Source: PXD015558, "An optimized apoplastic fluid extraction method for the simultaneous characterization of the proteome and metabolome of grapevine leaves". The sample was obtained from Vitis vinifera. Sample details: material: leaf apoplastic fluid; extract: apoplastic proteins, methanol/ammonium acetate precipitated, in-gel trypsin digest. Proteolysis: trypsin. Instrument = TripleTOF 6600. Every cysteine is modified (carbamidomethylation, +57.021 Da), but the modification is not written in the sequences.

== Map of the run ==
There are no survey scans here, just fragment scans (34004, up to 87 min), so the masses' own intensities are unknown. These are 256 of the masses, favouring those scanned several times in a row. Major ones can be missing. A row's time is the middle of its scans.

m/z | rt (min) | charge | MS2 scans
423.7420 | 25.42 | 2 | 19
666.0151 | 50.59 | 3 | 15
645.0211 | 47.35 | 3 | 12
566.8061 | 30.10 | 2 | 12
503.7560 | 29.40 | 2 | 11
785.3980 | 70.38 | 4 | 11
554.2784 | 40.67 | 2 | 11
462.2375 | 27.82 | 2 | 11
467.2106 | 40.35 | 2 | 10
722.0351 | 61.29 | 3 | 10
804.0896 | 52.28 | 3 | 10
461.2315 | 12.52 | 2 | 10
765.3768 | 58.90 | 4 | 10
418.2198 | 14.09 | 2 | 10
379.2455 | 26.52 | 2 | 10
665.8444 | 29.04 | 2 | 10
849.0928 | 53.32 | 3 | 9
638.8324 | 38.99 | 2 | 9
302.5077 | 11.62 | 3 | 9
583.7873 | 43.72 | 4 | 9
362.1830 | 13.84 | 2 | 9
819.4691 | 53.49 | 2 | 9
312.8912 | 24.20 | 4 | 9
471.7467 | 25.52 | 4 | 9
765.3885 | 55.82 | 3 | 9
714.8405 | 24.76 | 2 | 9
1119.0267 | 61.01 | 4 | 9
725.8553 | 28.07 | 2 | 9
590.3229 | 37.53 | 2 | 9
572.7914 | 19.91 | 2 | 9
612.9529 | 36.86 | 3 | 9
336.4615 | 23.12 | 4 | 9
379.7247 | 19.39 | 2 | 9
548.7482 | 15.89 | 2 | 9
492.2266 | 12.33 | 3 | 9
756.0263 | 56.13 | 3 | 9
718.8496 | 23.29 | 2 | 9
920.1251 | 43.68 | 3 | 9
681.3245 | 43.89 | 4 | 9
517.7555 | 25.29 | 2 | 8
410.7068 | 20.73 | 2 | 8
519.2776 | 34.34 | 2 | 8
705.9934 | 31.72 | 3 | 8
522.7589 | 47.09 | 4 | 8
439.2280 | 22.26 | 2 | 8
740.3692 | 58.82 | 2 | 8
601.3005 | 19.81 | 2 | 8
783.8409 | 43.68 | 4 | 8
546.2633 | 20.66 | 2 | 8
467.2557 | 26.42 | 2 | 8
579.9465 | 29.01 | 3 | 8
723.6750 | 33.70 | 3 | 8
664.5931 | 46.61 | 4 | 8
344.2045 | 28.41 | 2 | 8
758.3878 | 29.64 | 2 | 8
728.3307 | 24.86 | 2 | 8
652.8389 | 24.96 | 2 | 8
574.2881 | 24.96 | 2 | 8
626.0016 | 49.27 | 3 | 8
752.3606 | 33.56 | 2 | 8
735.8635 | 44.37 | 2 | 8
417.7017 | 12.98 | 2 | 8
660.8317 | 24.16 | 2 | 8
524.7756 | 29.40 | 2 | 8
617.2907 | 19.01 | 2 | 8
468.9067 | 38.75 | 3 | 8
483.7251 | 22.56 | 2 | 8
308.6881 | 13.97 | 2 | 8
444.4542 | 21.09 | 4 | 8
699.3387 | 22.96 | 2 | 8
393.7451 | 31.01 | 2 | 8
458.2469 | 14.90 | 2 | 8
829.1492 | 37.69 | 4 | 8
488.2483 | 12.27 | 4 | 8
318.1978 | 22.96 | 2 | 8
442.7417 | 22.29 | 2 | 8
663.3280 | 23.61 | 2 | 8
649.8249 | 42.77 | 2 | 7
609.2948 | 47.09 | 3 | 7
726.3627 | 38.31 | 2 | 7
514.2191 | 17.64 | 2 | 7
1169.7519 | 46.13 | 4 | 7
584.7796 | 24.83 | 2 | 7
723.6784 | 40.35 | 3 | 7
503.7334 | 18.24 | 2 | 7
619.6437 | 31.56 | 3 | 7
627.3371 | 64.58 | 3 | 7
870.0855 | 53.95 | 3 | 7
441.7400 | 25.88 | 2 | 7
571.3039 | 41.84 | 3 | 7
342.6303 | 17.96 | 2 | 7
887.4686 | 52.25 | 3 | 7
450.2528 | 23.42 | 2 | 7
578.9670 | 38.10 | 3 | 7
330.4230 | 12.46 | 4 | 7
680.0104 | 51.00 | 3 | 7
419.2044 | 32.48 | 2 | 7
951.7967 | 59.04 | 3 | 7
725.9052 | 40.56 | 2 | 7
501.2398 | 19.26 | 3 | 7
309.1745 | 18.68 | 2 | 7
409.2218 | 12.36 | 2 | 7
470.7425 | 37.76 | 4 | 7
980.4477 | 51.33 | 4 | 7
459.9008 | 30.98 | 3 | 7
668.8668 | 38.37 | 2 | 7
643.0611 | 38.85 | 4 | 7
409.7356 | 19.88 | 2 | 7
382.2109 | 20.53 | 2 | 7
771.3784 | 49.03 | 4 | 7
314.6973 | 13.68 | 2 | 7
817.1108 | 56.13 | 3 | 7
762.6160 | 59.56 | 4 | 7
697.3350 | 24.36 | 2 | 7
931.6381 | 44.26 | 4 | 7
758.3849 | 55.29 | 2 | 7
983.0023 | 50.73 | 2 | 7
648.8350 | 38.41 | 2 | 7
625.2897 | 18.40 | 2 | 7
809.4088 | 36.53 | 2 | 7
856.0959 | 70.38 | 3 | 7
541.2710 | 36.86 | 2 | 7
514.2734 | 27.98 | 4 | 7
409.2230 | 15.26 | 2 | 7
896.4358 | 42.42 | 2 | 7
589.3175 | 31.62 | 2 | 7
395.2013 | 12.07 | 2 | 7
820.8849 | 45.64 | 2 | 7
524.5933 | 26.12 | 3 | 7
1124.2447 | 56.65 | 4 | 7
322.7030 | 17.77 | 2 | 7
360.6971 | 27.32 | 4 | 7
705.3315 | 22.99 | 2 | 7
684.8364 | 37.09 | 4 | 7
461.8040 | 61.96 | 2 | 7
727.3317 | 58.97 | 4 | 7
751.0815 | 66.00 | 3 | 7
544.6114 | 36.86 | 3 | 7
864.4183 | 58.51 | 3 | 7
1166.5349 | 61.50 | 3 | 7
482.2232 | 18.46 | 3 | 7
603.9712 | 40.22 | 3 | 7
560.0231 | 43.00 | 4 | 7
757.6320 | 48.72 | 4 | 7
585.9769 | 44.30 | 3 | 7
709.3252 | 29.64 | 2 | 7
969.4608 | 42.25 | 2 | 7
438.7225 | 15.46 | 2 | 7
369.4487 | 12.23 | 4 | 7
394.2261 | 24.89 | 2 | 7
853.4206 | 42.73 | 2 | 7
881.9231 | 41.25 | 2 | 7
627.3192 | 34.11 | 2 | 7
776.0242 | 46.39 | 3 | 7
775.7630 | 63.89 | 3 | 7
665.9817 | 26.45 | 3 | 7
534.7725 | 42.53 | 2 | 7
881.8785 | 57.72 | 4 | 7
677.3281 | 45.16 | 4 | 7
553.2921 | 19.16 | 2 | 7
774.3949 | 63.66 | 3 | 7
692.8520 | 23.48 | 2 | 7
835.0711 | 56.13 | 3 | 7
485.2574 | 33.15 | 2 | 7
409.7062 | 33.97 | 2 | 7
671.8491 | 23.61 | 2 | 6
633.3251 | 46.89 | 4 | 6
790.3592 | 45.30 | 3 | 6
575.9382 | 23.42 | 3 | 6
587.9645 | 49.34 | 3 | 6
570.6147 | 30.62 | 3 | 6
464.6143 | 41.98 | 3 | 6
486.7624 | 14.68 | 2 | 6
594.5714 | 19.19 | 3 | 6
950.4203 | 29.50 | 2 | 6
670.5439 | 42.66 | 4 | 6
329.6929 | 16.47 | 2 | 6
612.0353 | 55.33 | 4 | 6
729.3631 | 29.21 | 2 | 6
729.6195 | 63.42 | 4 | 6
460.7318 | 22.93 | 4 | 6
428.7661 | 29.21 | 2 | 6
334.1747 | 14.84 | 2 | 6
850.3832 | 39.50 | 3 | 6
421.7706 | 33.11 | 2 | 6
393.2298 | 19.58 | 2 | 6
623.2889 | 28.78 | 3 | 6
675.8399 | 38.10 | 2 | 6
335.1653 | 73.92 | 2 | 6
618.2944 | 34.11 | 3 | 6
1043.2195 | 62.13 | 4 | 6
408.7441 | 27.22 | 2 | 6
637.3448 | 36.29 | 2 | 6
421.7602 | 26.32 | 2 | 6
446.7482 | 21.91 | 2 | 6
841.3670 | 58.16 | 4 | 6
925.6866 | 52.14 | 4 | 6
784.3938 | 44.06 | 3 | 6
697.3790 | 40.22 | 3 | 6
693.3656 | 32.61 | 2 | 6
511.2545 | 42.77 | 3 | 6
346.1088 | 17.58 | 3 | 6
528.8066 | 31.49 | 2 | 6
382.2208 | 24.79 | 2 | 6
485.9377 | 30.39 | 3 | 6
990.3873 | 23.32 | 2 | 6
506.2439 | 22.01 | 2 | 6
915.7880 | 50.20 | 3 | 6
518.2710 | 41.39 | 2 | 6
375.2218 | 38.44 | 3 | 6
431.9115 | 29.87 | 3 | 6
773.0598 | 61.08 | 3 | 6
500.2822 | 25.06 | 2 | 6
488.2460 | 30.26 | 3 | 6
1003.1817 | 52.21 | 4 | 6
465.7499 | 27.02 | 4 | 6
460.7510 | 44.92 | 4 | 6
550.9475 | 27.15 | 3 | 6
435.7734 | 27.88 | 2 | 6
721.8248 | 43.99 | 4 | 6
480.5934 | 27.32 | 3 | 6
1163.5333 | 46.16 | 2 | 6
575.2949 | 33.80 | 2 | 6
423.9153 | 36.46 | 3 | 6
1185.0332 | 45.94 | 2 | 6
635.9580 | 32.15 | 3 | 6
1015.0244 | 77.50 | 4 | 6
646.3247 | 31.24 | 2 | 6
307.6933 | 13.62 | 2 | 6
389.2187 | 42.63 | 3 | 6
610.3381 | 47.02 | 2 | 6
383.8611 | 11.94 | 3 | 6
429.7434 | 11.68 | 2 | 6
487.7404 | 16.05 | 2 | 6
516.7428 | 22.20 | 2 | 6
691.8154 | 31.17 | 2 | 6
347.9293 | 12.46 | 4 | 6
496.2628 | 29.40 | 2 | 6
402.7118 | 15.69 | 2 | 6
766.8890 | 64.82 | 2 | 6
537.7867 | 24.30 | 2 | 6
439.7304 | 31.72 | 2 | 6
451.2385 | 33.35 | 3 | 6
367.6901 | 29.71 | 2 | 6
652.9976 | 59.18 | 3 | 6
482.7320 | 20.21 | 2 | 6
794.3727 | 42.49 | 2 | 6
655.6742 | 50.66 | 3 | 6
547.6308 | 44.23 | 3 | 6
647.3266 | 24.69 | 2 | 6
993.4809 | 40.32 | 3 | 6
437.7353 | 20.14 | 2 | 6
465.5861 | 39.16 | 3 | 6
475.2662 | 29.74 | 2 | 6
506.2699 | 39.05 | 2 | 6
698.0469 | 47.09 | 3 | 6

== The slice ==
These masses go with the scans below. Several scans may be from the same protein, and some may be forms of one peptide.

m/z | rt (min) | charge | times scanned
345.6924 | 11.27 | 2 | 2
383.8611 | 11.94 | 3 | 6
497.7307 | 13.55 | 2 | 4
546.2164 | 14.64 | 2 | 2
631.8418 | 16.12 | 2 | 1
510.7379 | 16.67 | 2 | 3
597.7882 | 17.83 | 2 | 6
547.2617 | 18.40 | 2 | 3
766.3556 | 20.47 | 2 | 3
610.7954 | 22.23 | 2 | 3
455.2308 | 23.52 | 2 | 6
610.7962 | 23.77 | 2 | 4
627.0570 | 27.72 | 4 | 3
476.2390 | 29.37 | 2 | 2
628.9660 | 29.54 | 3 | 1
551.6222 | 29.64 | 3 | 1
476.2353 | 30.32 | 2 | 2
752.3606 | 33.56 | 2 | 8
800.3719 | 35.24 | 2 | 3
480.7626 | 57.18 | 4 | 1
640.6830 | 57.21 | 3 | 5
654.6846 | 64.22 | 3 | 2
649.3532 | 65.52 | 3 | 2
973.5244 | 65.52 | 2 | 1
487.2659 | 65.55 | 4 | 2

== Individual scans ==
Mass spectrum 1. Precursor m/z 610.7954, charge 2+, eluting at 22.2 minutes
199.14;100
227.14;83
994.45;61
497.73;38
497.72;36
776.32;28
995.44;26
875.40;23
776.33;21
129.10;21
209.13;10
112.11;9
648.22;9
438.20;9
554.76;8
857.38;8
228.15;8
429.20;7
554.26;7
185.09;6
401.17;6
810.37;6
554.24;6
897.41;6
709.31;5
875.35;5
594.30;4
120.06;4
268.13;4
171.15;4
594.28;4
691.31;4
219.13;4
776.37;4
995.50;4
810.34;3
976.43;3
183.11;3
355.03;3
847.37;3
Shortlist:
* [+26.0157]-ISPSTDCSKVT (0.70)
* another sequence or form (0.30)
From: Non-specific lipid-transfer protein (NLTP2_6, A0A438IVC1), if the peptide is right
Ion assignments:
- a2, 199.14
- b2, 227.14
- y9, 994.45
- y9^2+, 497.72
- y9 iso1, 995.44
- b2-H2O, 209.13
- a1, 112.11
- internal PSTDCS, 648.22
- internal SP, 185.09
- internal PSTD, 401.17
- y7, 810.37
- y8, 897.41
- y6, 709.31
- y1, 120.06
- y5, 594.28
- y6-H2O, 691.31
- y2, 219.13
- y9-H2O, 976.43

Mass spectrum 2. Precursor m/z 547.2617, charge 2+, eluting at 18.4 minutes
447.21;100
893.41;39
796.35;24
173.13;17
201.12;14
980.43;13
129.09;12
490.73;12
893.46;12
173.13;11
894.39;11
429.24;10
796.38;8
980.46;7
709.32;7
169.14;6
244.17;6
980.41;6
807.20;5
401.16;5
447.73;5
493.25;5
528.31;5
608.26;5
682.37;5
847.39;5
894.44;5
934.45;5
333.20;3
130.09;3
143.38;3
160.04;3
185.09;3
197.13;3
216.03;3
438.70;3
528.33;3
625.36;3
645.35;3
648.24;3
Shortlist:
* ISPSTDCSKV (0.99)
From: Non-specific lipid-transfer protein (NLTP2_6, A0A438IVC1)
Ion assignments:
- y8^2+, 447.21
- y8, 893.41
- y7, 796.35
- a2, 173.13
- b2, 201.12
- y9, 980.43
- y9^2+, 490.73
- y6, 709.32
- internal PSTD, 401.16
- y4, 493.25
- y5, 608.26
- internal SP, 185.09
- y8-NH3^2+, 438.70

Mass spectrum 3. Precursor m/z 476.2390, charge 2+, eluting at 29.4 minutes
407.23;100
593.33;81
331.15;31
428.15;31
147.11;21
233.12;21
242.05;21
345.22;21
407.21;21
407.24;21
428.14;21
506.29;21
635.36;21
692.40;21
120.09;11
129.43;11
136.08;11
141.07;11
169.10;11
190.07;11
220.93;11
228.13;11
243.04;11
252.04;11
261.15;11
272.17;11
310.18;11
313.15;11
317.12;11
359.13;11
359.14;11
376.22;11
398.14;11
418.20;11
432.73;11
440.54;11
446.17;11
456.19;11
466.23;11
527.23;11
Shortlist:
* [+42.0106]-CGVSVPYK (0.90)
From: Non-specific lipid-transfer protein (NLTP2_6, A0A438IVC1)
Ion assignments:
- y3, 407.23
- y5, 593.33
- a3, 331.15
- b4-H2O, 428.15
- y1, 147.11
- b2-H2O, 242.05
- y4, 506.29
- y6, 692.40
- y2, 310.18
- b3, 359.14
- b4, 446.17
- b5-H2O, 527.23

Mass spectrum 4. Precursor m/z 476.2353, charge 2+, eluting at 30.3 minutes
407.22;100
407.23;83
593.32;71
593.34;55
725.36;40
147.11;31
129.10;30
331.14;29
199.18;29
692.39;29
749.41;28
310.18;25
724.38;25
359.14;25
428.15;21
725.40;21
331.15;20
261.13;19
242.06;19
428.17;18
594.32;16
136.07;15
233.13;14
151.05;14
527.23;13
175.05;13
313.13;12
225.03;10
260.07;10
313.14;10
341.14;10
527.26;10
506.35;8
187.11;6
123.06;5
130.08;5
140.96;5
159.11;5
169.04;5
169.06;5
Same precursor as scan 3. Recurring here: scan 3's y1, y2, y3, y5 and y6.
Shortlist:
* [+42.0106]-CGVSVPYK (0.90)
From: Non-specific lipid-transfer protein (NLTP2_6, A0A438IVC1)
Ion assignments:
- y3, 407.22
- y5, 593.32
- y1, 147.11
- y1-H2O, 129.10
- a3, 331.14
- y6, 692.39
- y7, 749.41
- y2, 310.18
- internal PY, 261.13
- b2-H2O, 242.06
- internal PY-CO, 233.13
- b5-H2O, 527.23
- a1, 175.05
- b2, 260.07
- y1-NH3, 130.08

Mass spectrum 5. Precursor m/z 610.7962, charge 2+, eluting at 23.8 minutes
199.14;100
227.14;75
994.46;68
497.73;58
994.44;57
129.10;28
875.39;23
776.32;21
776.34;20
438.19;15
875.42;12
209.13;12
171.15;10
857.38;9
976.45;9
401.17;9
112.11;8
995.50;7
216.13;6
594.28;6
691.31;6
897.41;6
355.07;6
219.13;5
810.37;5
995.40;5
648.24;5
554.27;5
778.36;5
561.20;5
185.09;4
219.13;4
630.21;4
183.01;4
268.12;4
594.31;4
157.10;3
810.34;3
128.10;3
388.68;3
Shortlist:
* [+26.0157]-ISPSTDCSKVT (0.80)
* another sequence or form (0.20)
From: Non-specific lipid-transfer protein (NLTP2_6, A0A438IVC1), if the peptide is right
Ion assignments:
- a2, 199.14
- b2, 227.14
- y9, 994.46
- y9^2+, 497.73
- b2-H2O, 209.13
- y9-H2O, 976.45
- internal PSTD, 401.17
- a1, 112.11
- internal SK, 216.13
- y5, 594.28
- y6-H2O, 691.31
- y8, 897.41
- y2, 219.13
- y7, 810.37
- internal PSTDC, 561.20
- internal SP, 185.09
- internal SP-CO, 157.10

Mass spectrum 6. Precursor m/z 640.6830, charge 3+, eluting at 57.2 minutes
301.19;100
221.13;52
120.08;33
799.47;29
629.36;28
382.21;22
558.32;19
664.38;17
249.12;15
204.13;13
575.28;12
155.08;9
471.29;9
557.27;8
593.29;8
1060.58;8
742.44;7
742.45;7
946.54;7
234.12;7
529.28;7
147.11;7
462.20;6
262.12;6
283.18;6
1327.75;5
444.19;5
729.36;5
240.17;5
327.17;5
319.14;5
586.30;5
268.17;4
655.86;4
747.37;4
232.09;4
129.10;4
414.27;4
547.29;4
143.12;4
Shortlist:
* TFSGSIPGINFGLASGLPGK (0.99)
From: Non-specific lipid-transfer protein (NLTP2_6, A0A438IVC1)
Ion assignments:
- y3, 301.19
- a2, 221.13
- imm F, 120.08
- y9, 799.47
- y7, 629.36
- internal PGIN, 382.21
- y6, 558.32
- y14^2+, 664.38
- b2, 249.12
- y2, 204.13
- b6-H2O, 575.28
- internal PG, 155.08
- y5, 471.29
- b6, 593.29
- y11, 1060.58
- y8, 742.44
- y10, 946.54
- internal NF-CO, 234.12
- internal PGINF, 529.28
- y1, 147.11
- b5-H2O, 462.20
- internal NF, 262.12
- y3-H2O, 283.18
- y14, 1327.75
- b8-H2O, 729.36
- internal NFG, 319.14
- internal PGINFG, 586.30
- internal IPG, 268.17
- y14-NH3^2+, 655.86
- b8, 747.37
- internal SGS, 232.09
- y1-H2O, 129.10
- y4, 414.27

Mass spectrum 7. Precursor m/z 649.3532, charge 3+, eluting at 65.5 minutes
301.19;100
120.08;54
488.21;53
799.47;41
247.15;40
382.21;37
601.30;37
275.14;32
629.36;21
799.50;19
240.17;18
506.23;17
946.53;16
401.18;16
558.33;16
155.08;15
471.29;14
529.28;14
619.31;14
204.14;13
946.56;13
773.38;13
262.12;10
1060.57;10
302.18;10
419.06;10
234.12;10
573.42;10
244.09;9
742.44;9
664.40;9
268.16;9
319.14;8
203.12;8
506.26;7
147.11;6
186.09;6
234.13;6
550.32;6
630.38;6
Relative to scan 6, the neutral mass is about 26.01 Da heavier. The peaks in common include scan 6's y3, y5, y6, y7, y8, y9, y10 and y11. Moved by the same mass: scan 6's b2 to 275.14, b6 to 619.31, b8 to 773.38.
Shortlist:
* [+26.0157]-TFSGSIPGINFGLASGLPGK (0.85)
* another sequence or form (0.15)
From: Non-specific lipid-transfer protein (NLTP2_6, A0A438IVC1)
Ion assignments:
- y3, 301.19
- imm F, 120.08
- b5-H2O, 488.21
- y9, 799.47
- a2, 247.15
- internal PGIN, 382.21
- b6-H2O, 601.30
- b2, 275.14
- y7, 629.36
- b5, 506.23
- y10, 946.53
- b4-H2O, 401.18
- y6, 558.33
- internal PG, 155.08
- y5, 471.29
- internal PGINF, 529.28
- b6, 619.31
- y2, 204.14
- b8, 773.38
- internal NF, 262.12
- y11, 1060.57
- internal NF-CO, 234.12
- y8, 742.44
- internal IPG, 268.16
- internal NFG, 319.14
- y1, 147.11

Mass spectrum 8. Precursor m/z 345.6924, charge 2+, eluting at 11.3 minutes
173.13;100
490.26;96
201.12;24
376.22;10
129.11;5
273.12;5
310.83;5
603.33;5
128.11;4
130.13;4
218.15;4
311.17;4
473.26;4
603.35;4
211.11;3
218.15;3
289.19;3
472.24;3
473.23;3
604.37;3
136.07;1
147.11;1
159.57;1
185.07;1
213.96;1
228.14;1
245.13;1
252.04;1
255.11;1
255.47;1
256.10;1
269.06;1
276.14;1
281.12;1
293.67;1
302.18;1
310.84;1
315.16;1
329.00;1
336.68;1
Shortlist:
* SLNSAAK (0.90)
From: Non-specific lipid-transfer protein (NLTP2_6, A0A438IVC1)
Ion assignments:
- a2, 173.13
- y5, 490.26
- b2, 201.12
- y4, 376.22
- y1-H2O, 129.11
- internal NSA, 273.12
- y2, 218.15
- y6, 603.35
- y3, 289.19
- y5-H2O, 472.24
- b5, 473.23
- y6 iso1, 604.37
- y1, 147.11
- internal NSA-H2O, 255.11
- y6-NH3^2+, 293.67
- y6^2+, 302.18
- b3, 315.16
- parent-H2O^2+, 336.68

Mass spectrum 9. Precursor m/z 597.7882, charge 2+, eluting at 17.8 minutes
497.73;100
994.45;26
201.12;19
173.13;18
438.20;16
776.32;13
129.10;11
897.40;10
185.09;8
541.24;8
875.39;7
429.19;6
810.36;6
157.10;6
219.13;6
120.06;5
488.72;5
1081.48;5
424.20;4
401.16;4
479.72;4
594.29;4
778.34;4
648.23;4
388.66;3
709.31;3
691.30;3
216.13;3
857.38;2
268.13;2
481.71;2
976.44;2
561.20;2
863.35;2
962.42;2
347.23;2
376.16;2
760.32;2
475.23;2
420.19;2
Against scan 2, the neutral mass is about 101.05 Da heavier. The peaks in common include that scan's b2. Shifted by that mass: that scan's y4 to 594.29 (y5 here), y5 to 709.31 (y6 here), y6 to 810.36 (y7 here), y7 to 897.40 (y8 here), y8 to 994.45 (y9 here).
Shortlist:
* ISPSTDCSKVT (0.99)
From: Non-specific lipid-transfer protein (NLTP2_6, A0A438IVC1)
Ion assignments:
- y9^2+, 497.73
- y9, 994.45
- b2, 201.12
- a2, 173.13
- y8, 897.40
- internal SP, 185.09
- y10^2+, 541.24
- y7, 810.36
- internal SP-CO, 157.10
- y2, 219.13
- y1, 120.06
- b9^2+, 488.72
- y10, 1081.48
- internal PSTD, 401.16
- b9-H2O^2+, 479.72
- y5, 594.29
- internal PSTDCS, 648.23
- y6, 709.31
- y6-H2O, 691.30
- internal SK, 216.13
- b9, 976.44
- internal PSTDC, 561.20
- y3, 347.23
- internal CSK, 376.16
- internal CSKV, 475.23

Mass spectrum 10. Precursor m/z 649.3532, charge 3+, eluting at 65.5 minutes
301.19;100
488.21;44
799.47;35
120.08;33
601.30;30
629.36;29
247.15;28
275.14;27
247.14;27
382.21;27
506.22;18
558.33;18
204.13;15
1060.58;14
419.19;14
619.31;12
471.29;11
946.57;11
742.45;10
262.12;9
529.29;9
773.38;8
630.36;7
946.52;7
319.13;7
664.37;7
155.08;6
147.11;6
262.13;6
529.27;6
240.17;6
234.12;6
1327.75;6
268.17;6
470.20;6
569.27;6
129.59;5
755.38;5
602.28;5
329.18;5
The same precursor as scan 7 and at about the same time. Recurring here: scan 7's y3, y5, y6, y7, y8, y9, y10 and y11.
Shortlist:
* [+26.0157]-TFSGSIPGINFGLASGLPGK (0.85)
* another sequence or form (0.15)
From: Non-specific lipid-transfer protein (NLTP2_6, A0A438IVC1)
Ion assignments:
- y3, 301.19
- b5-H2O, 488.21
- y9, 799.47
- imm F, 120.08
- b6-H2O, 601.30
- y7, 629.36
- b2, 275.14
- a2, 247.14
- internal PGIN, 382.21
- b5, 506.22
- y6, 558.33
- y2, 204.13
- y11, 1060.58
- b4, 419.19
- b6, 619.31
- y5, 471.29
- y8, 742.45
- internal NF, 262.12
- b8, 773.38
- y10, 946.52
- y14^2+, 664.37
- internal PG, 155.08
- y1, 147.11
- internal PGINF, 529.27
- y14, 1327.75
- internal IPG, 268.17
- b8-H2O, 755.38
- internal GLAS, 329.18

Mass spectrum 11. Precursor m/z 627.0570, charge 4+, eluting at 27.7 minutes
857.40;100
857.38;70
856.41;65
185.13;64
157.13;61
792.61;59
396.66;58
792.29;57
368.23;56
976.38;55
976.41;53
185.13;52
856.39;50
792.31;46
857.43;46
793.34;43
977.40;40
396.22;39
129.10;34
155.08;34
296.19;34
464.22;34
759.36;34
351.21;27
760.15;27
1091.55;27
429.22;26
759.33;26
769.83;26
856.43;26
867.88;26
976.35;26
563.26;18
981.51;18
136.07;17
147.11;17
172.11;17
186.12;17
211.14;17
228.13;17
Shortlist:
* LAINACKPVVYGKDPSPACCER (0.60)
* another sequence or form (0.40)
From: Bifunctional inhibitor/plant lipid transfer protein/seed storage helical domain-containing protein (CK203_009327, A0A438K2L7), if the peptide is right
Ion assignments:
- a2, 157.13
- y6^2+, 396.66
- y8, 976.41
- b2, 185.13
- y6, 792.31
- b16^2+, 857.43
- y8 iso1, 977.40
- internal PVV, 296.19
- y13^2+, 769.83
- y15^2+, 867.88
- imm Y, 136.07

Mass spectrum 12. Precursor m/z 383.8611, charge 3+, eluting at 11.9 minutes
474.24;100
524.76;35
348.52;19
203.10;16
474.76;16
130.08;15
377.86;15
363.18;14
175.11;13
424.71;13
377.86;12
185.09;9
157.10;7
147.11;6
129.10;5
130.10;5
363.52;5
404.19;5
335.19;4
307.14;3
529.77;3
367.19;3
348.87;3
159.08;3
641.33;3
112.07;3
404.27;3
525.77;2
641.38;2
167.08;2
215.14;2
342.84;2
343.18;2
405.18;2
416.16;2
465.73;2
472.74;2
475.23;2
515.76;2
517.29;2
Shortlist:
* TTVDRQAACK (0.90)
From: Non-specific lipid-transfer protein (NLTP2_6, A0A438IVC1)
Ion assignments:
- y8^2+, 474.24
- y9^2+, 524.76
- b2, 203.10
- y1-NH3, 130.08
- a2, 175.11
- y7^2+, 424.71
- parent-H2O^3+, 377.86
- b2-H2O, 185.09
- y1, 147.11
- y1-H2O, 129.10
- y2, 307.14
- y6^2+, 367.19
- y8-NH3^2+, 465.73
- y9-H2O^2+, 515.76

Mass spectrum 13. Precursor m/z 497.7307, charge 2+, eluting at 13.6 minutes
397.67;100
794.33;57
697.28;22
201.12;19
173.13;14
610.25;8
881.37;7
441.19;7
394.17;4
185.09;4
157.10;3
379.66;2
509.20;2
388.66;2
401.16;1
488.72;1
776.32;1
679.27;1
Against scan 2, the neutral mass is about 99.06 Da lighter. Recurring here: that scan's b2. Shifted by that mass, divided by the ion's charge: that scan's y5 to 509.20 (y4 here), y6 to 610.25 (y5 here), y7 to 697.28 (y6 here), y8 to 794.33 (y7 here), y8^2+ to 397.67 (y7^2+ here).
Shortlist:
* ISPSTDCSK (0.99)
From: Non-specific lipid-transfer protein (NLTP2_6, A0A438IVC1)
Ion assignments:
- y7^2+, 397.67
- y7, 794.33
- y6, 697.28
- b2, 201.12
- a2, 173.13
- y5, 610.25
- y8, 881.37
- y8^2+, 441.19
- y3, 394.17
- internal SP, 185.09
- internal SP-CO, 157.10
- y4, 509.20
- y7-H2O^2+, 388.66
- internal PSTD, 401.16
- parent-H2O^2+, 488.72
- y7-H2O, 776.32
- y6-H2O, 679.27

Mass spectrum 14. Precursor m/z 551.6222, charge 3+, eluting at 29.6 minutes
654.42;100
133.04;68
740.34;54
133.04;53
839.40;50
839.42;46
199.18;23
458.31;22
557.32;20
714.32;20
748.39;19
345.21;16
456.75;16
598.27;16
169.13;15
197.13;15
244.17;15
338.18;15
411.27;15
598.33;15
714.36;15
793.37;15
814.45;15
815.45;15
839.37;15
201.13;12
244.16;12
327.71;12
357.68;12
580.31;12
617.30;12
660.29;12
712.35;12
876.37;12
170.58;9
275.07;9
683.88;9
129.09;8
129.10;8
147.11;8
Shortlist:
* VTHIECVCPVITPK (0.99)
From: Bifunctional inhibitor/plant lipid transfer protein/seed storage helical domain-containing protein (CK203_009327, A0A438K2L7)
Ion assignments:
- y6, 654.42
- b6, 740.34
- imm C(cam), 133.04
- b7, 839.40
- y4, 458.31
- y3, 345.21
- b10^2+, 598.27
- internal PV-CO, 169.13
- internal PV, 197.13
- y2, 244.17
- b3, 338.18
- y7, 814.45
- y7 iso1, 815.45
- b2, 201.13
- y6^2+, 327.71
- b5, 580.31
- a6, 712.35
- y1-H2O, 129.10
- y1, 147.11

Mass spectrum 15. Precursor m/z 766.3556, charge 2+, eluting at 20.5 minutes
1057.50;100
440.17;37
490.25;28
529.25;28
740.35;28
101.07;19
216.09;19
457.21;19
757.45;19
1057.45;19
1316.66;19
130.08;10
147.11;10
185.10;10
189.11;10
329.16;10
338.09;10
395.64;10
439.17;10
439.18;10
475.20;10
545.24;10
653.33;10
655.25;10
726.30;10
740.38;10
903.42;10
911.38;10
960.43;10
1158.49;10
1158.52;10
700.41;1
Shortlist:
* QSGTTPGYSYSAANK (0.99)
From: a variant or close relative of Cytochrome c domain-containing protein (VitviT2T_018815, A0ABY9D0M3)
Ion assignments:
- y10, 1057.50
- y5, 490.25
- y10^2+, 529.25
- y7, 740.35
- a1, 101.07
- b2, 216.09
- b5-H2O, 457.21
- y13, 1316.66
- y1-NH3, 130.08
- y1, 147.11
- b5, 475.20
- y6, 653.33
- y8, 903.42
- y9, 960.43
- y11, 1158.52

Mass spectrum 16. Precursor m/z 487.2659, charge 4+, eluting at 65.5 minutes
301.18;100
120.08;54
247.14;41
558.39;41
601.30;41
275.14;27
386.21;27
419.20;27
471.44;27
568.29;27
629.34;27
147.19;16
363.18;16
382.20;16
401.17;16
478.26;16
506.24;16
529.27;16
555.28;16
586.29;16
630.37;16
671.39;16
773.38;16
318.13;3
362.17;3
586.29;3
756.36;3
Shortlist:
* [+26.0157]-TFSGSIPGINFGLASGLPGK (0.40)
* another sequence or form (0.60)
From: Non-specific lipid-transfer protein (NLTP2_6, A0A438IVC1), if the peptide is right
Ion assignments:
- y3, 301.18
- a2, 247.14
- b6-H2O, 601.30
- b2, 275.14
- b4, 419.20
- y7, 629.34
- b4-H2O, 401.17
- b5, 506.24
- internal PGINF, 529.27
- b8, 773.38
- b3, 362.17
- internal PGINFG, 586.29

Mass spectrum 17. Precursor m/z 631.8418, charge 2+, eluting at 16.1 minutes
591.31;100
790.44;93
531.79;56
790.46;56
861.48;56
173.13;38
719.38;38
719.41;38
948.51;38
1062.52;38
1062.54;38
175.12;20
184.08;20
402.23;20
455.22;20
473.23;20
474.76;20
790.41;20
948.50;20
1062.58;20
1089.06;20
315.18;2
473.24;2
Against scan 8, this peptide measures about 572.30 Da heavier. Shared peaks include scan 8's b5. Moved by the same mass: scan 8's y1 to 719.41 (y6 here), y2 to 790.44 (y7 here), y3 to 861.48 (y8 here), y4 to 948.51 (y9 here), y5 to 1062.54 (y10 here).
Shortlist:
* SLNSAAKTTVDR (0.99)
From: Non-specific lipid-transfer protein (NLTP2_6, A0A438IVC1)
Ion assignments:
- y5, 591.31
- y7, 790.44
- y10^2+, 531.79
- y8, 861.48
- a2, 173.13
- y6, 719.41
- y9, 948.51
- y10, 1062.54
- y1, 175.12
- b5-H2O, 455.22
- y9^2+, 474.76
- b3, 315.18
- b5, 473.24

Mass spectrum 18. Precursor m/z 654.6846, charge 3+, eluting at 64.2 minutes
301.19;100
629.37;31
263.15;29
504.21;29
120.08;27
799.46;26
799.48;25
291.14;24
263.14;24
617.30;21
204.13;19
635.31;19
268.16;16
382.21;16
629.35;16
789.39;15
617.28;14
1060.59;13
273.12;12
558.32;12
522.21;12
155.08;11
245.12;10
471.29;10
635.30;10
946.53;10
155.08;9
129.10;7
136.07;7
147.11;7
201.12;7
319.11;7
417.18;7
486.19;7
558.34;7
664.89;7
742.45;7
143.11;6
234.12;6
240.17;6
Compared with scan 6, the neutral mass is about 42.00 Da heavier. The peaks in common include scan 6's y3, y5, y6, y7, y8, y9, y10 and y11. Moved by the same mass: scan 6's b6 to 635.30, b8 to 789.39.
Shortlist:
* [+42.0106]-TFSGSIPGINFGLASGLPGK (0.85)
* another sequence or form (0.15)
From: Non-specific lipid-transfer protein (NLTP2_6, A0A438IVC1)
Ion assignments:
- y3, 301.19
- b5-H2O, 504.21
- imm F, 120.08
- y9, 799.46
- b2, 291.14
- a2, 263.14
- b6-H2O, 617.30
- y2, 204.13
- internal IPG, 268.16
- y7, 629.35
- b8, 789.39
- y11, 1060.59
- b2-H2O, 273.12
- y6, 558.32
- b5, 522.21
- internal PG, 155.08
- y5, 471.29
- b6, 635.30
- y10, 946.53
- y1-H2O, 129.10
- y1, 147.11
- internal SI, 201.12
- b4-H2O, 417.18
- y8, 742.45

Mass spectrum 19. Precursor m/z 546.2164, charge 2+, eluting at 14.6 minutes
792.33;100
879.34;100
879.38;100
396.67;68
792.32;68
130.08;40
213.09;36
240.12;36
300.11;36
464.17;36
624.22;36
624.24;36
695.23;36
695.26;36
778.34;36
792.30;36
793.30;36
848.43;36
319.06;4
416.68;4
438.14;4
Shortlist:
* DPSPACCER (0.99)
From: Bifunctional inhibitor/plant lipid transfer protein/seed storage helical domain-containing protein (CK203_009327, A0A438K2L7)
Ion assignments:
- y7, 879.34
- y6^2+, 396.67
- y6, 792.32
- b2, 213.09
- y4, 624.22
- y5, 695.26

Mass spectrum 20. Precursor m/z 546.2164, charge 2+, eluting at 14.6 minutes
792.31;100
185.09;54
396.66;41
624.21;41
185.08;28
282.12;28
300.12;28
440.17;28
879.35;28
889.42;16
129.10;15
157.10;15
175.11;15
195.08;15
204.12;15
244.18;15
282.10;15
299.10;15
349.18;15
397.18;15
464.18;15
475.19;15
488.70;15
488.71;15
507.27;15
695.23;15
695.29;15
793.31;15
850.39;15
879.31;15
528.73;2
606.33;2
The same precursor as scan 19 and at about the same time. Shared peaks include that scan's y4, y6, y6^2+ and y7.
Shortlist:
* DPSPACCER (0.99)
From: Bifunctional inhibitor/plant lipid transfer protein/seed storage helical domain-containing protein (CK203_009327, A0A438K2L7)
Ion assignments:
- y6, 792.31
- a2, 185.09
- y6^2+, 396.66
- y4, 624.21
- b3, 300.12
- y7^2+, 440.17
- y7, 879.35
- y1, 175.11
- b3-H2O, 282.10
- b4, 397.18
- y3, 464.18
- y8^2+, 488.70
- y5, 695.29
- y6 iso1, 793.31

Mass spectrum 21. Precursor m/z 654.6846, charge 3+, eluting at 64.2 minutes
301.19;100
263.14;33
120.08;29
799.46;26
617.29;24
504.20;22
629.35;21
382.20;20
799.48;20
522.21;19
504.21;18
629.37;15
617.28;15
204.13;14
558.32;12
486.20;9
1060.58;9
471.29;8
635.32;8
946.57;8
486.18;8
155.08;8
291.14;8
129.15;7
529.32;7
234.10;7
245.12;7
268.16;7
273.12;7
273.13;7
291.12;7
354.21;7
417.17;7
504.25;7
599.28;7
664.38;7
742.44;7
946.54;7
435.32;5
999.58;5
Same precursor as scan 18 and at about the same time. Recurring here: scan 18's y3, y5, y6, y7, y8, y9, y10 and y11.
Shortlist:
* [+42.0106]-TFSGSIPGINFGLASGLPGK (0.85)
* another sequence or form (0.15)
From: Non-specific lipid-transfer protein (NLTP2_6, A0A438IVC1)
Ion assignments:
- y3, 301.19
- a2, 263.14
- imm F, 120.08
- y9, 799.46
- b6-H2O, 617.29
- y7, 629.35
- b5, 522.21
- b5-H2O, 504.21
- y2, 204.13
- y6, 558.32
- y11, 1060.58
- y5, 471.29
- b6, 635.32
- internal PG, 155.08
- b2, 291.14
- internal IPG, 268.16
- b2-H2O, 273.12
- b4-H2O, 417.17
- y14^2+, 664.38
- y8, 742.44
- y10, 946.54

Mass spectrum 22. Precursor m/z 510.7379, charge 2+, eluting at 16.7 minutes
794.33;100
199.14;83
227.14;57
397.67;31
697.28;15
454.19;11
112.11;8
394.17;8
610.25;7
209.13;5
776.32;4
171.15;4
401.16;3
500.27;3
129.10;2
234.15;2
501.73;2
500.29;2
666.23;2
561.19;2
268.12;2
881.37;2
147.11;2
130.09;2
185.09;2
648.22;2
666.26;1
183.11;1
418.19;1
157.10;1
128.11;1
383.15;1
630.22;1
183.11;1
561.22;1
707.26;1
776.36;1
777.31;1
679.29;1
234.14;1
Against scan 13, this peptide measures about 26.01 Da heavier. The peaks in common include that scan's y3, y5, y6, y7, y7^2+ and y8. Moved by the same mass: that scan's b2 to 227.14.
Shortlist:
* [+26.0157]-ISPSTDCSK (0.75)
* another sequence or form (0.25)
From: Non-specific lipid-transfer protein (NLTP2_6, A0A438IVC1), if the peptide is right
Ion assignments:
- y7, 794.33
- a2, 199.14
- b2, 227.14
- y7^2+, 397.67
- y6, 697.28
- a1, 112.11
- y3, 394.17
- y5, 610.25
- b2-H2O, 209.13
- y7-H2O, 776.32
- internal PSTD, 401.16
- y1-H2O, 129.10
- y2, 234.15
- parent-H2O^2+, 501.73
- internal PSTDC, 561.19
- y8, 881.37
- y1, 147.11
- y1-NH3, 130.09
- internal SP, 185.09
- internal PSTDCS, 648.22
- internal SP-CO, 157.10
- y7-NH3, 777.31

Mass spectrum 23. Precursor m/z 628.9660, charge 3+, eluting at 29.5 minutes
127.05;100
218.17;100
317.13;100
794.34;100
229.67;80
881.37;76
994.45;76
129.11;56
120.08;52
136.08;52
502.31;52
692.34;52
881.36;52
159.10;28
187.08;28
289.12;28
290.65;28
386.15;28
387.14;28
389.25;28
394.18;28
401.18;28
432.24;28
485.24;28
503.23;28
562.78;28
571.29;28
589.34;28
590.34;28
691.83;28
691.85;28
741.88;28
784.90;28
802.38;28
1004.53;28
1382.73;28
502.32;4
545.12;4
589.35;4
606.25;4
Relative to scan 13, the neutral mass is about 890.43 Da heavier. Shared peaks include scan 13's y3, y7 and y8.
Shortlist:
* CGVSVPYKISPSTDCSK (0.90)
From: Non-specific lipid-transfer protein (NLTP2_6, A0A438IVC1)
Ion assignments:
- b3, 317.13
- y7, 794.34
- y8, 881.37
- y9, 994.45
- internal PYKI, 502.31
- a3, 289.12
- b4-H2O, 386.15
- y3, 394.18
- b5, 503.23
- internal PYKIS, 589.34
- y12^2+, 691.83
- y14^2+, 784.90
- b9, 1004.53

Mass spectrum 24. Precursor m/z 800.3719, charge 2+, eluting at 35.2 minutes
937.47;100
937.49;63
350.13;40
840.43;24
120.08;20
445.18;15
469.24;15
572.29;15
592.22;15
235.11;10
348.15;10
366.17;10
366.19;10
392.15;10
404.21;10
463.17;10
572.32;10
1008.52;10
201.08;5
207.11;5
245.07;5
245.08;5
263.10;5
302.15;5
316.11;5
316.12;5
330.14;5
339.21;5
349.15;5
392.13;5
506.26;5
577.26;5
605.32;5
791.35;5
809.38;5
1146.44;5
Shortlist:
* [+42.0106]-ASFDEAPPGNPAAGEK (0.99)
From: a variant or close relative of Cytochrome c domain-containing protein (VitviT2T_018815, A0ABY9D0M3)
Ion assignments:
- y10, 937.47
- internal SFD, 350.13
- y9, 840.43
- imm F, 120.08
- b4-H2O, 445.18
- y10^2+, 469.24
- y6, 572.29
- b5, 592.22
- b3, 348.15
- internal PPGN, 366.17
- internal FDE, 392.15
- y4, 404.21
- b4, 463.17
- y11, 1008.52
- b2, 201.08
- internal DE, 245.08
- internal DEA, 316.11
- b3-H2O, 330.14
- b3 iso1, 349.15
- parent-H2O^2+, 791.35

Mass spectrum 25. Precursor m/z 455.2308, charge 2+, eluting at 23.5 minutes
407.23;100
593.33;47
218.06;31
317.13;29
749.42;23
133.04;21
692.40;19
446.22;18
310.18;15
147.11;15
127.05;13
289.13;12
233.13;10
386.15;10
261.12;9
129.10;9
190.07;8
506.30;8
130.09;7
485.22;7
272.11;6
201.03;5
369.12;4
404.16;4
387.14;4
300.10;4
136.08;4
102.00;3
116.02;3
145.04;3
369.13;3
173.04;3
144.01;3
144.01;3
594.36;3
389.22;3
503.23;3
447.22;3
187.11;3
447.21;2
Relative to scan 4, this peptide measures about 42.01 Da lighter. Shared peaks include that scan's y1, y2, y3, y5, y6 and y7. Moved by the same mass: scan 4's b2 to 218.06.
Shortlist:
* CGVSVPYK (0.99)
From: Non-specific lipid-transfer protein (NLTP2_6, A0A438IVC1)
Ion assignments:
- y3, 407.23
- y5, 593.33
- b2, 218.06
- b3, 317.13
- y7, 749.42
- a1, 133.04
- y6, 692.40
- parent-H2O^2+, 446.22
- y2, 310.18
- y1, 147.11
- a3, 289.13
- internal PY-CO, 233.13
- b4-H2O, 386.15
- internal PY, 261.12
- y1-H2O, 129.10
- a2, 190.07
- y4, 506.30
- y1-NH3, 130.09
- b5-H2O, 485.22
- b4, 404.16
- imm Y, 136.08
- y3-H2O, 389.22
- b5, 503.23
- internal VS, 187.11

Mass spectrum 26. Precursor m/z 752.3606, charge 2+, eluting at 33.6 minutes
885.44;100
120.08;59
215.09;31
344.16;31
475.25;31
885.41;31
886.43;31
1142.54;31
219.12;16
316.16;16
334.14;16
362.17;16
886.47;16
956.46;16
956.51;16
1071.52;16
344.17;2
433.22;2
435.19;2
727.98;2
Shortlist:
* [+42.0106]-ATFADAPAGNAAAGEK (0.90)
From: Cytochrome c domain-containing protein (VitviT2T_018815, A0ABY9D0M3)
Ion assignments:
- y10, 885.44
- imm F, 120.08
- b3-H2O, 344.16
- y5, 475.25
- y10 iso1, 886.43
- y13, 1142.54
- internal FAD, 334.14
- b3, 362.17
- y11, 956.46
- y12, 1071.52
- internal TFAD, 435.19

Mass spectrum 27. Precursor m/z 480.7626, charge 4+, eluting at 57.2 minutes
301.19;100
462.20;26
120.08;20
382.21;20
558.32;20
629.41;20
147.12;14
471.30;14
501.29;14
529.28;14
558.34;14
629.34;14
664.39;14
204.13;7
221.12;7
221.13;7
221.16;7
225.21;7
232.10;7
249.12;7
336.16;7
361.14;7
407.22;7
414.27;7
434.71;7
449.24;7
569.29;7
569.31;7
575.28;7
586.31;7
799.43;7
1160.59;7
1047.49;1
The same neutral mass as scan 6, at another charge and at about the same time. Recurring here: that scan's b2, y2, y3, y4, y5, y6 and y14^2+.
Shortlist:
* TFSGSIPGINFGLASGLPGK (0.99)
From: Non-specific lipid-transfer protein (NLTP2_6, A0A438IVC1)
Ion assignments:
- y3, 301.19
- b5-H2O, 462.20
- imm F, 120.08
- internal PGIN, 382.21
- y6, 558.32
- y1, 147.12
- y5, 471.30
- internal PGINF, 529.28
- y7, 629.34
- y14^2+, 664.39
- y2, 204.13
- a2, 221.13
- internal SGS, 232.10
- b2, 249.12
- b3, 336.16
- y4, 414.27
- b6-H2O, 575.28
- b12-H2O, 1160.59

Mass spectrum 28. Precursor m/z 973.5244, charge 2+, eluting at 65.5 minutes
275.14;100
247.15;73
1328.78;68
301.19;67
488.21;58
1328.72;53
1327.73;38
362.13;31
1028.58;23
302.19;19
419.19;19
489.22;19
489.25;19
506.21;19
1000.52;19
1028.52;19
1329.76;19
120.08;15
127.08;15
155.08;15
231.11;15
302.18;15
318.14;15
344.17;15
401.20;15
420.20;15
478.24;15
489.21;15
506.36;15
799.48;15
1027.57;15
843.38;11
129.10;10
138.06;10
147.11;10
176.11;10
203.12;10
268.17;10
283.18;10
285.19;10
Shortlist:
* [+26.0157]-TFSGSIPGINFGLASGLPGK (0.35)
* another sequence or form (0.65)
From: Non-specific lipid-transfer protein (NLTP2_6, A0A438IVC1), if the peptide is right
Ion assignments:
- b2, 275.14
- a2, 247.15
- y3, 301.19
- b5-H2O, 488.21
- y14 iso1, 1328.72
- y14, 1327.73
- y3 iso1, 302.19
- b4, 419.19
- b5-H2O iso1, 489.22
- b5, 506.21
- b10, 1000.52
- imm F, 120.08
- internal PG-CO, 127.08
- internal PG, 155.08
- b3-H2O, 344.17
- y9, 799.48
- y1-H2O, 129.10
- y1, 147.11
- internal IPG, 268.17
- y3-H2O, 283.18

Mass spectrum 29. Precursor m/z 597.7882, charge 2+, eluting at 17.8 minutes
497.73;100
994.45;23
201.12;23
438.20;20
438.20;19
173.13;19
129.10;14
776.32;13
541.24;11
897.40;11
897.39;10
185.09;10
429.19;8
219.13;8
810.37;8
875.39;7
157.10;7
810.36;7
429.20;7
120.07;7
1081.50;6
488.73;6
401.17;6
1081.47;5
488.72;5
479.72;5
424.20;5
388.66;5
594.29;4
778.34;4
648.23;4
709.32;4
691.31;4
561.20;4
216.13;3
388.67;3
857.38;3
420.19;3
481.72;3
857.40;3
Same precursor as scan 9 and at about the same time. The peaks in common include scan 9's y5, y6, y7, y8, y9, y9^2+, y10 and y10^2+.
Shortlist:
* ISPSTDCSKVT (0.99)
From: Non-specific lipid-transfer protein (NLTP2_6, A0A438IVC1)
Ion assignments:
- y9^2+, 497.73
- y9, 994.45
- b2, 201.12
- a2, 173.13
- y10^2+, 541.24
- y8, 897.40
- internal SP, 185.09
- y2, 219.13
- y7, 810.37
- internal SP-CO, 157.10
- y1, 120.07
- internal PSTD, 401.17
- y10, 1081.47
- b9^2+, 488.72
- b9-H2O^2+, 479.72
- y5, 594.29
- internal PSTDCS, 648.23
- y6, 709.32
- y6-H2O, 691.31
- internal PSTDC, 561.20
- internal SK, 216.13

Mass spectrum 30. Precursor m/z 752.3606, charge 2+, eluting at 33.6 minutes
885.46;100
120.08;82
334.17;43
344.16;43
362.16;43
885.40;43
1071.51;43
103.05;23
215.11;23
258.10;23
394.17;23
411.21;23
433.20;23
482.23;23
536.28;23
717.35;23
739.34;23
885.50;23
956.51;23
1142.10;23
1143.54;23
Shortlist:
* [+42.0106]-ATFADAPAGNAAAGEK (0.90)
From: Cytochrome c domain-containing protein (VitviT2T_018815, A0ABY9D0M3)
Ion assignments:
- y10, 885.46
- imm F, 120.08
- a3, 334.17
- b3-H2O, 344.16
- b3, 362.16
- y12, 1071.51
- b2, 215.11
- internal PAGNA, 411.21
- b4, 433.20
- y12^2+, 536.28
- y8, 717.35
- y11, 956.51

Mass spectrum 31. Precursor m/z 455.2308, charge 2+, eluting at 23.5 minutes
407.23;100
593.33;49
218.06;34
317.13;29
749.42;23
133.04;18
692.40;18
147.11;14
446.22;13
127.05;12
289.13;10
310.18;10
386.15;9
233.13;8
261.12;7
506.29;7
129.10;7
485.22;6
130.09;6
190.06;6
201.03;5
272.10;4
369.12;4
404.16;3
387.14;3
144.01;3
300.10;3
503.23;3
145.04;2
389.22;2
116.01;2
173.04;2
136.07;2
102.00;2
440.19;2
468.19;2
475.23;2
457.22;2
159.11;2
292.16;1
The same precursor as scan 25 and at about the same time. Recurring here: that scan's b5, y1, y2, y3, y4, y5, y6 and y7.
Shortlist:
* CGVSVPYK (0.99)
From: Non-specific lipid-transfer protein (NLTP2_6, A0A438IVC1)
Ion assignments:
- y3, 407.23
- y5, 593.33
- b2, 218.06
- b3, 317.13
- y7, 749.42
- a1, 133.04
- y6, 692.40
- y1, 147.11
- parent-H2O^2+, 446.22
- a3, 289.13
- y2, 310.18
- b4-H2O, 386.15
- internal PY-CO, 233.13
- internal PY, 261.12
- y4, 506.29
- y1-H2O, 129.10
- b5-H2O, 485.22
- y1-NH3, 130.09
- a2, 190.06
- b4, 404.16
- b5, 503.23
- y3-H2O, 389.22
- imm Y, 136.07
- a5, 475.23
- y2-H2O, 292.16

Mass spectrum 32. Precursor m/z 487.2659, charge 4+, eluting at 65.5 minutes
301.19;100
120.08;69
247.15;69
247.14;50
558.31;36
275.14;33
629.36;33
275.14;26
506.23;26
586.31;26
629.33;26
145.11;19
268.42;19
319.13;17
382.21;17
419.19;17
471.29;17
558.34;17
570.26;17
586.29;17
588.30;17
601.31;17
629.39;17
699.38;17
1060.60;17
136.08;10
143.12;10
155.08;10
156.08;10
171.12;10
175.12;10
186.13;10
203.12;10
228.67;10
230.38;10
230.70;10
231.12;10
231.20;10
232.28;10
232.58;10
Shortlist:
* [+26.0157]-TFSGSIPGINFGLASGLPGK (0.35)
* another sequence or form (0.65)
From: Non-specific lipid-transfer protein (NLTP2_6, A0A438IVC1), if the peptide is right
Ion assignments:
- y3, 301.19
- imm F, 120.08
- a2, 247.15
- y6, 558.31
- b2, 275.14
- y7, 629.36
- b5, 506.23
- internal NFG, 319.13
- internal PGIN, 382.21
- b4, 419.19
- y5, 471.29
- internal PGINFG, 586.29
- b6-H2O, 601.31
- y11, 1060.60
- internal PG, 155.08
- y2-H2O, 186.13

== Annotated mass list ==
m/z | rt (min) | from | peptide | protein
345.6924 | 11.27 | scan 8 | SLNSAAK | Non-specific lipid-transfer protein (A0A438IVC1)
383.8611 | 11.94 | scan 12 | TTVDRQAACK | Non-specific lipid-transfer protein (A0A438IVC1)
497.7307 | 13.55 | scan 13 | ISPSTDCSK | Non-specific lipid-transfer protein (A0A438IVC1)
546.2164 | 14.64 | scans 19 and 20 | DPSPACCER | Bifunctional inhibitor/plant lipid transfer protein/seed storage helical domain-containing protein (A0A438K2L7)
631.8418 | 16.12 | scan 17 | SLNSAAKTTVDR | Non-specific lipid-transfer protein (A0A438IVC1)
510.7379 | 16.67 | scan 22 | [+26.0157]-ISPSTDCSK (uncertain) | Non-specific lipid-transfer protein (A0A438IVC1), if the peptide is right
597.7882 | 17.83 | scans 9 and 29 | ISPSTDCSKVT | Non-specific lipid-transfer protein (A0A438IVC1)
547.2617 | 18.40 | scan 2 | ISPSTDCSKV | Non-specific lipid-transfer protein (A0A438IVC1)
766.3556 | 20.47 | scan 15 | QSGTTPGYSYSAANK | a variant or close relative of Cytochrome c domain-containing protein (A0ABY9D0M3)
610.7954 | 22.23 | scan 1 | [+26.0157]-ISPSTDCSKVT (uncertain) | Non-specific lipid-transfer protein (A0A438IVC1), if the peptide is right
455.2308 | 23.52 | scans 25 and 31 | CGVSVPYK | Non-specific lipid-transfer protein (A0A438IVC1)
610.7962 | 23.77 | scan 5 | [+26.0157]-ISPSTDCSKVT (uncertain) | Non-specific lipid-transfer protein (A0A438IVC1), if the peptide is right
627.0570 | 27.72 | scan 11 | LAINACKPVVYGKDPSPACCER (uncertain) | Bifunctional inhibitor/plant lipid transfer protein/seed storage helical domain-containing protein (A0A438K2L7), if the peptide is right
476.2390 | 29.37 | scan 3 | [+42.0106]-CGVSVPYK | Non-specific lipid-transfer protein (A0A438IVC1)
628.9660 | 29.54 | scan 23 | CGVSVPYKISPSTDCSK | Non-specific lipid-transfer protein (A0A438IVC1)
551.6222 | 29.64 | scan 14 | VTHIECVCPVITPK | Bifunctional inhibitor/plant lipid transfer protein/seed storage helical domain-containing protein (A0A438K2L7)
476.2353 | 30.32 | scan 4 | [+42.0106]-CGVSVPYK | Non-specific lipid-transfer protein (A0A438IVC1)
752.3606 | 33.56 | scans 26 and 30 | [+42.0106]-ATFADAPAGNAAAGEK | Cytochrome c domain-containing protein (A0ABY9D0M3)
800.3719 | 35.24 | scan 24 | [+42.0106]-ASFDEAPPGNPAAGEK | a variant or close relative of Cytochrome c domain-containing protein (A0ABY9D0M3)
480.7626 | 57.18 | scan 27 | TFSGSIPGINFGLASGLPGK | Non-specific lipid-transfer protein (A0A438IVC1)
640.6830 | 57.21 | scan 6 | TFSGSIPGINFGLASGLPGK | Non-specific lipid-transfer protein (A0A438IVC1)
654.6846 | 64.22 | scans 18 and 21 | [+42.0106]-TFSGSIPGINFGLASGLPGK | Non-specific lipid-transfer protein (A0A438IVC1)
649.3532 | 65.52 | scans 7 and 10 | [+26.0157]-TFSGSIPGINFGLASGLPGK | Non-specific lipid-transfer protein (A0A438IVC1)
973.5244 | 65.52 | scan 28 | [+26.0157]-TFSGSIPGINFGLASGLPGK (only a guess) | Non-specific lipid-transfer protein (A0A438IVC1), if the peptide is right
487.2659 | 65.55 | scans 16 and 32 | [+26.0157]-TFSGSIPGINFGLASGLPGK (only a guess) | Non-specific lipid-transfer protein (A0A438IVC1), if the peptide is right

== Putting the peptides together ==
- Scans 2, 3, 4, 6, 7, 8, 9, 10, 12, 13, 17, 18, 21, 23, 25, 27, 29 and 31: 9 peptides of Non-specific lipid-transfer protein (NLTP2_6, A0A438IVC1). These scans cover residues 61-77 and 81-119 of its 119 residues. Scans 1, 5, 16, 22, 28 and 32 may belong here too.
- Scans 14, 19 and 20: 2 peptides of Bifunctional inhibitor/plant lipid transfer protein/seed storage helical domain-containing protein (CK203_009327, A0A438K2L7). These scans cover residues 54-62 and 65-78 of its 127 residues. Scan 11 may belong here too.
- Scans 15, 24, 26 and 30: 3 peptides of Cytochrome c domain-containing protein (VitviT2T_018815, A0ABY9D0M3) or of its close relatives.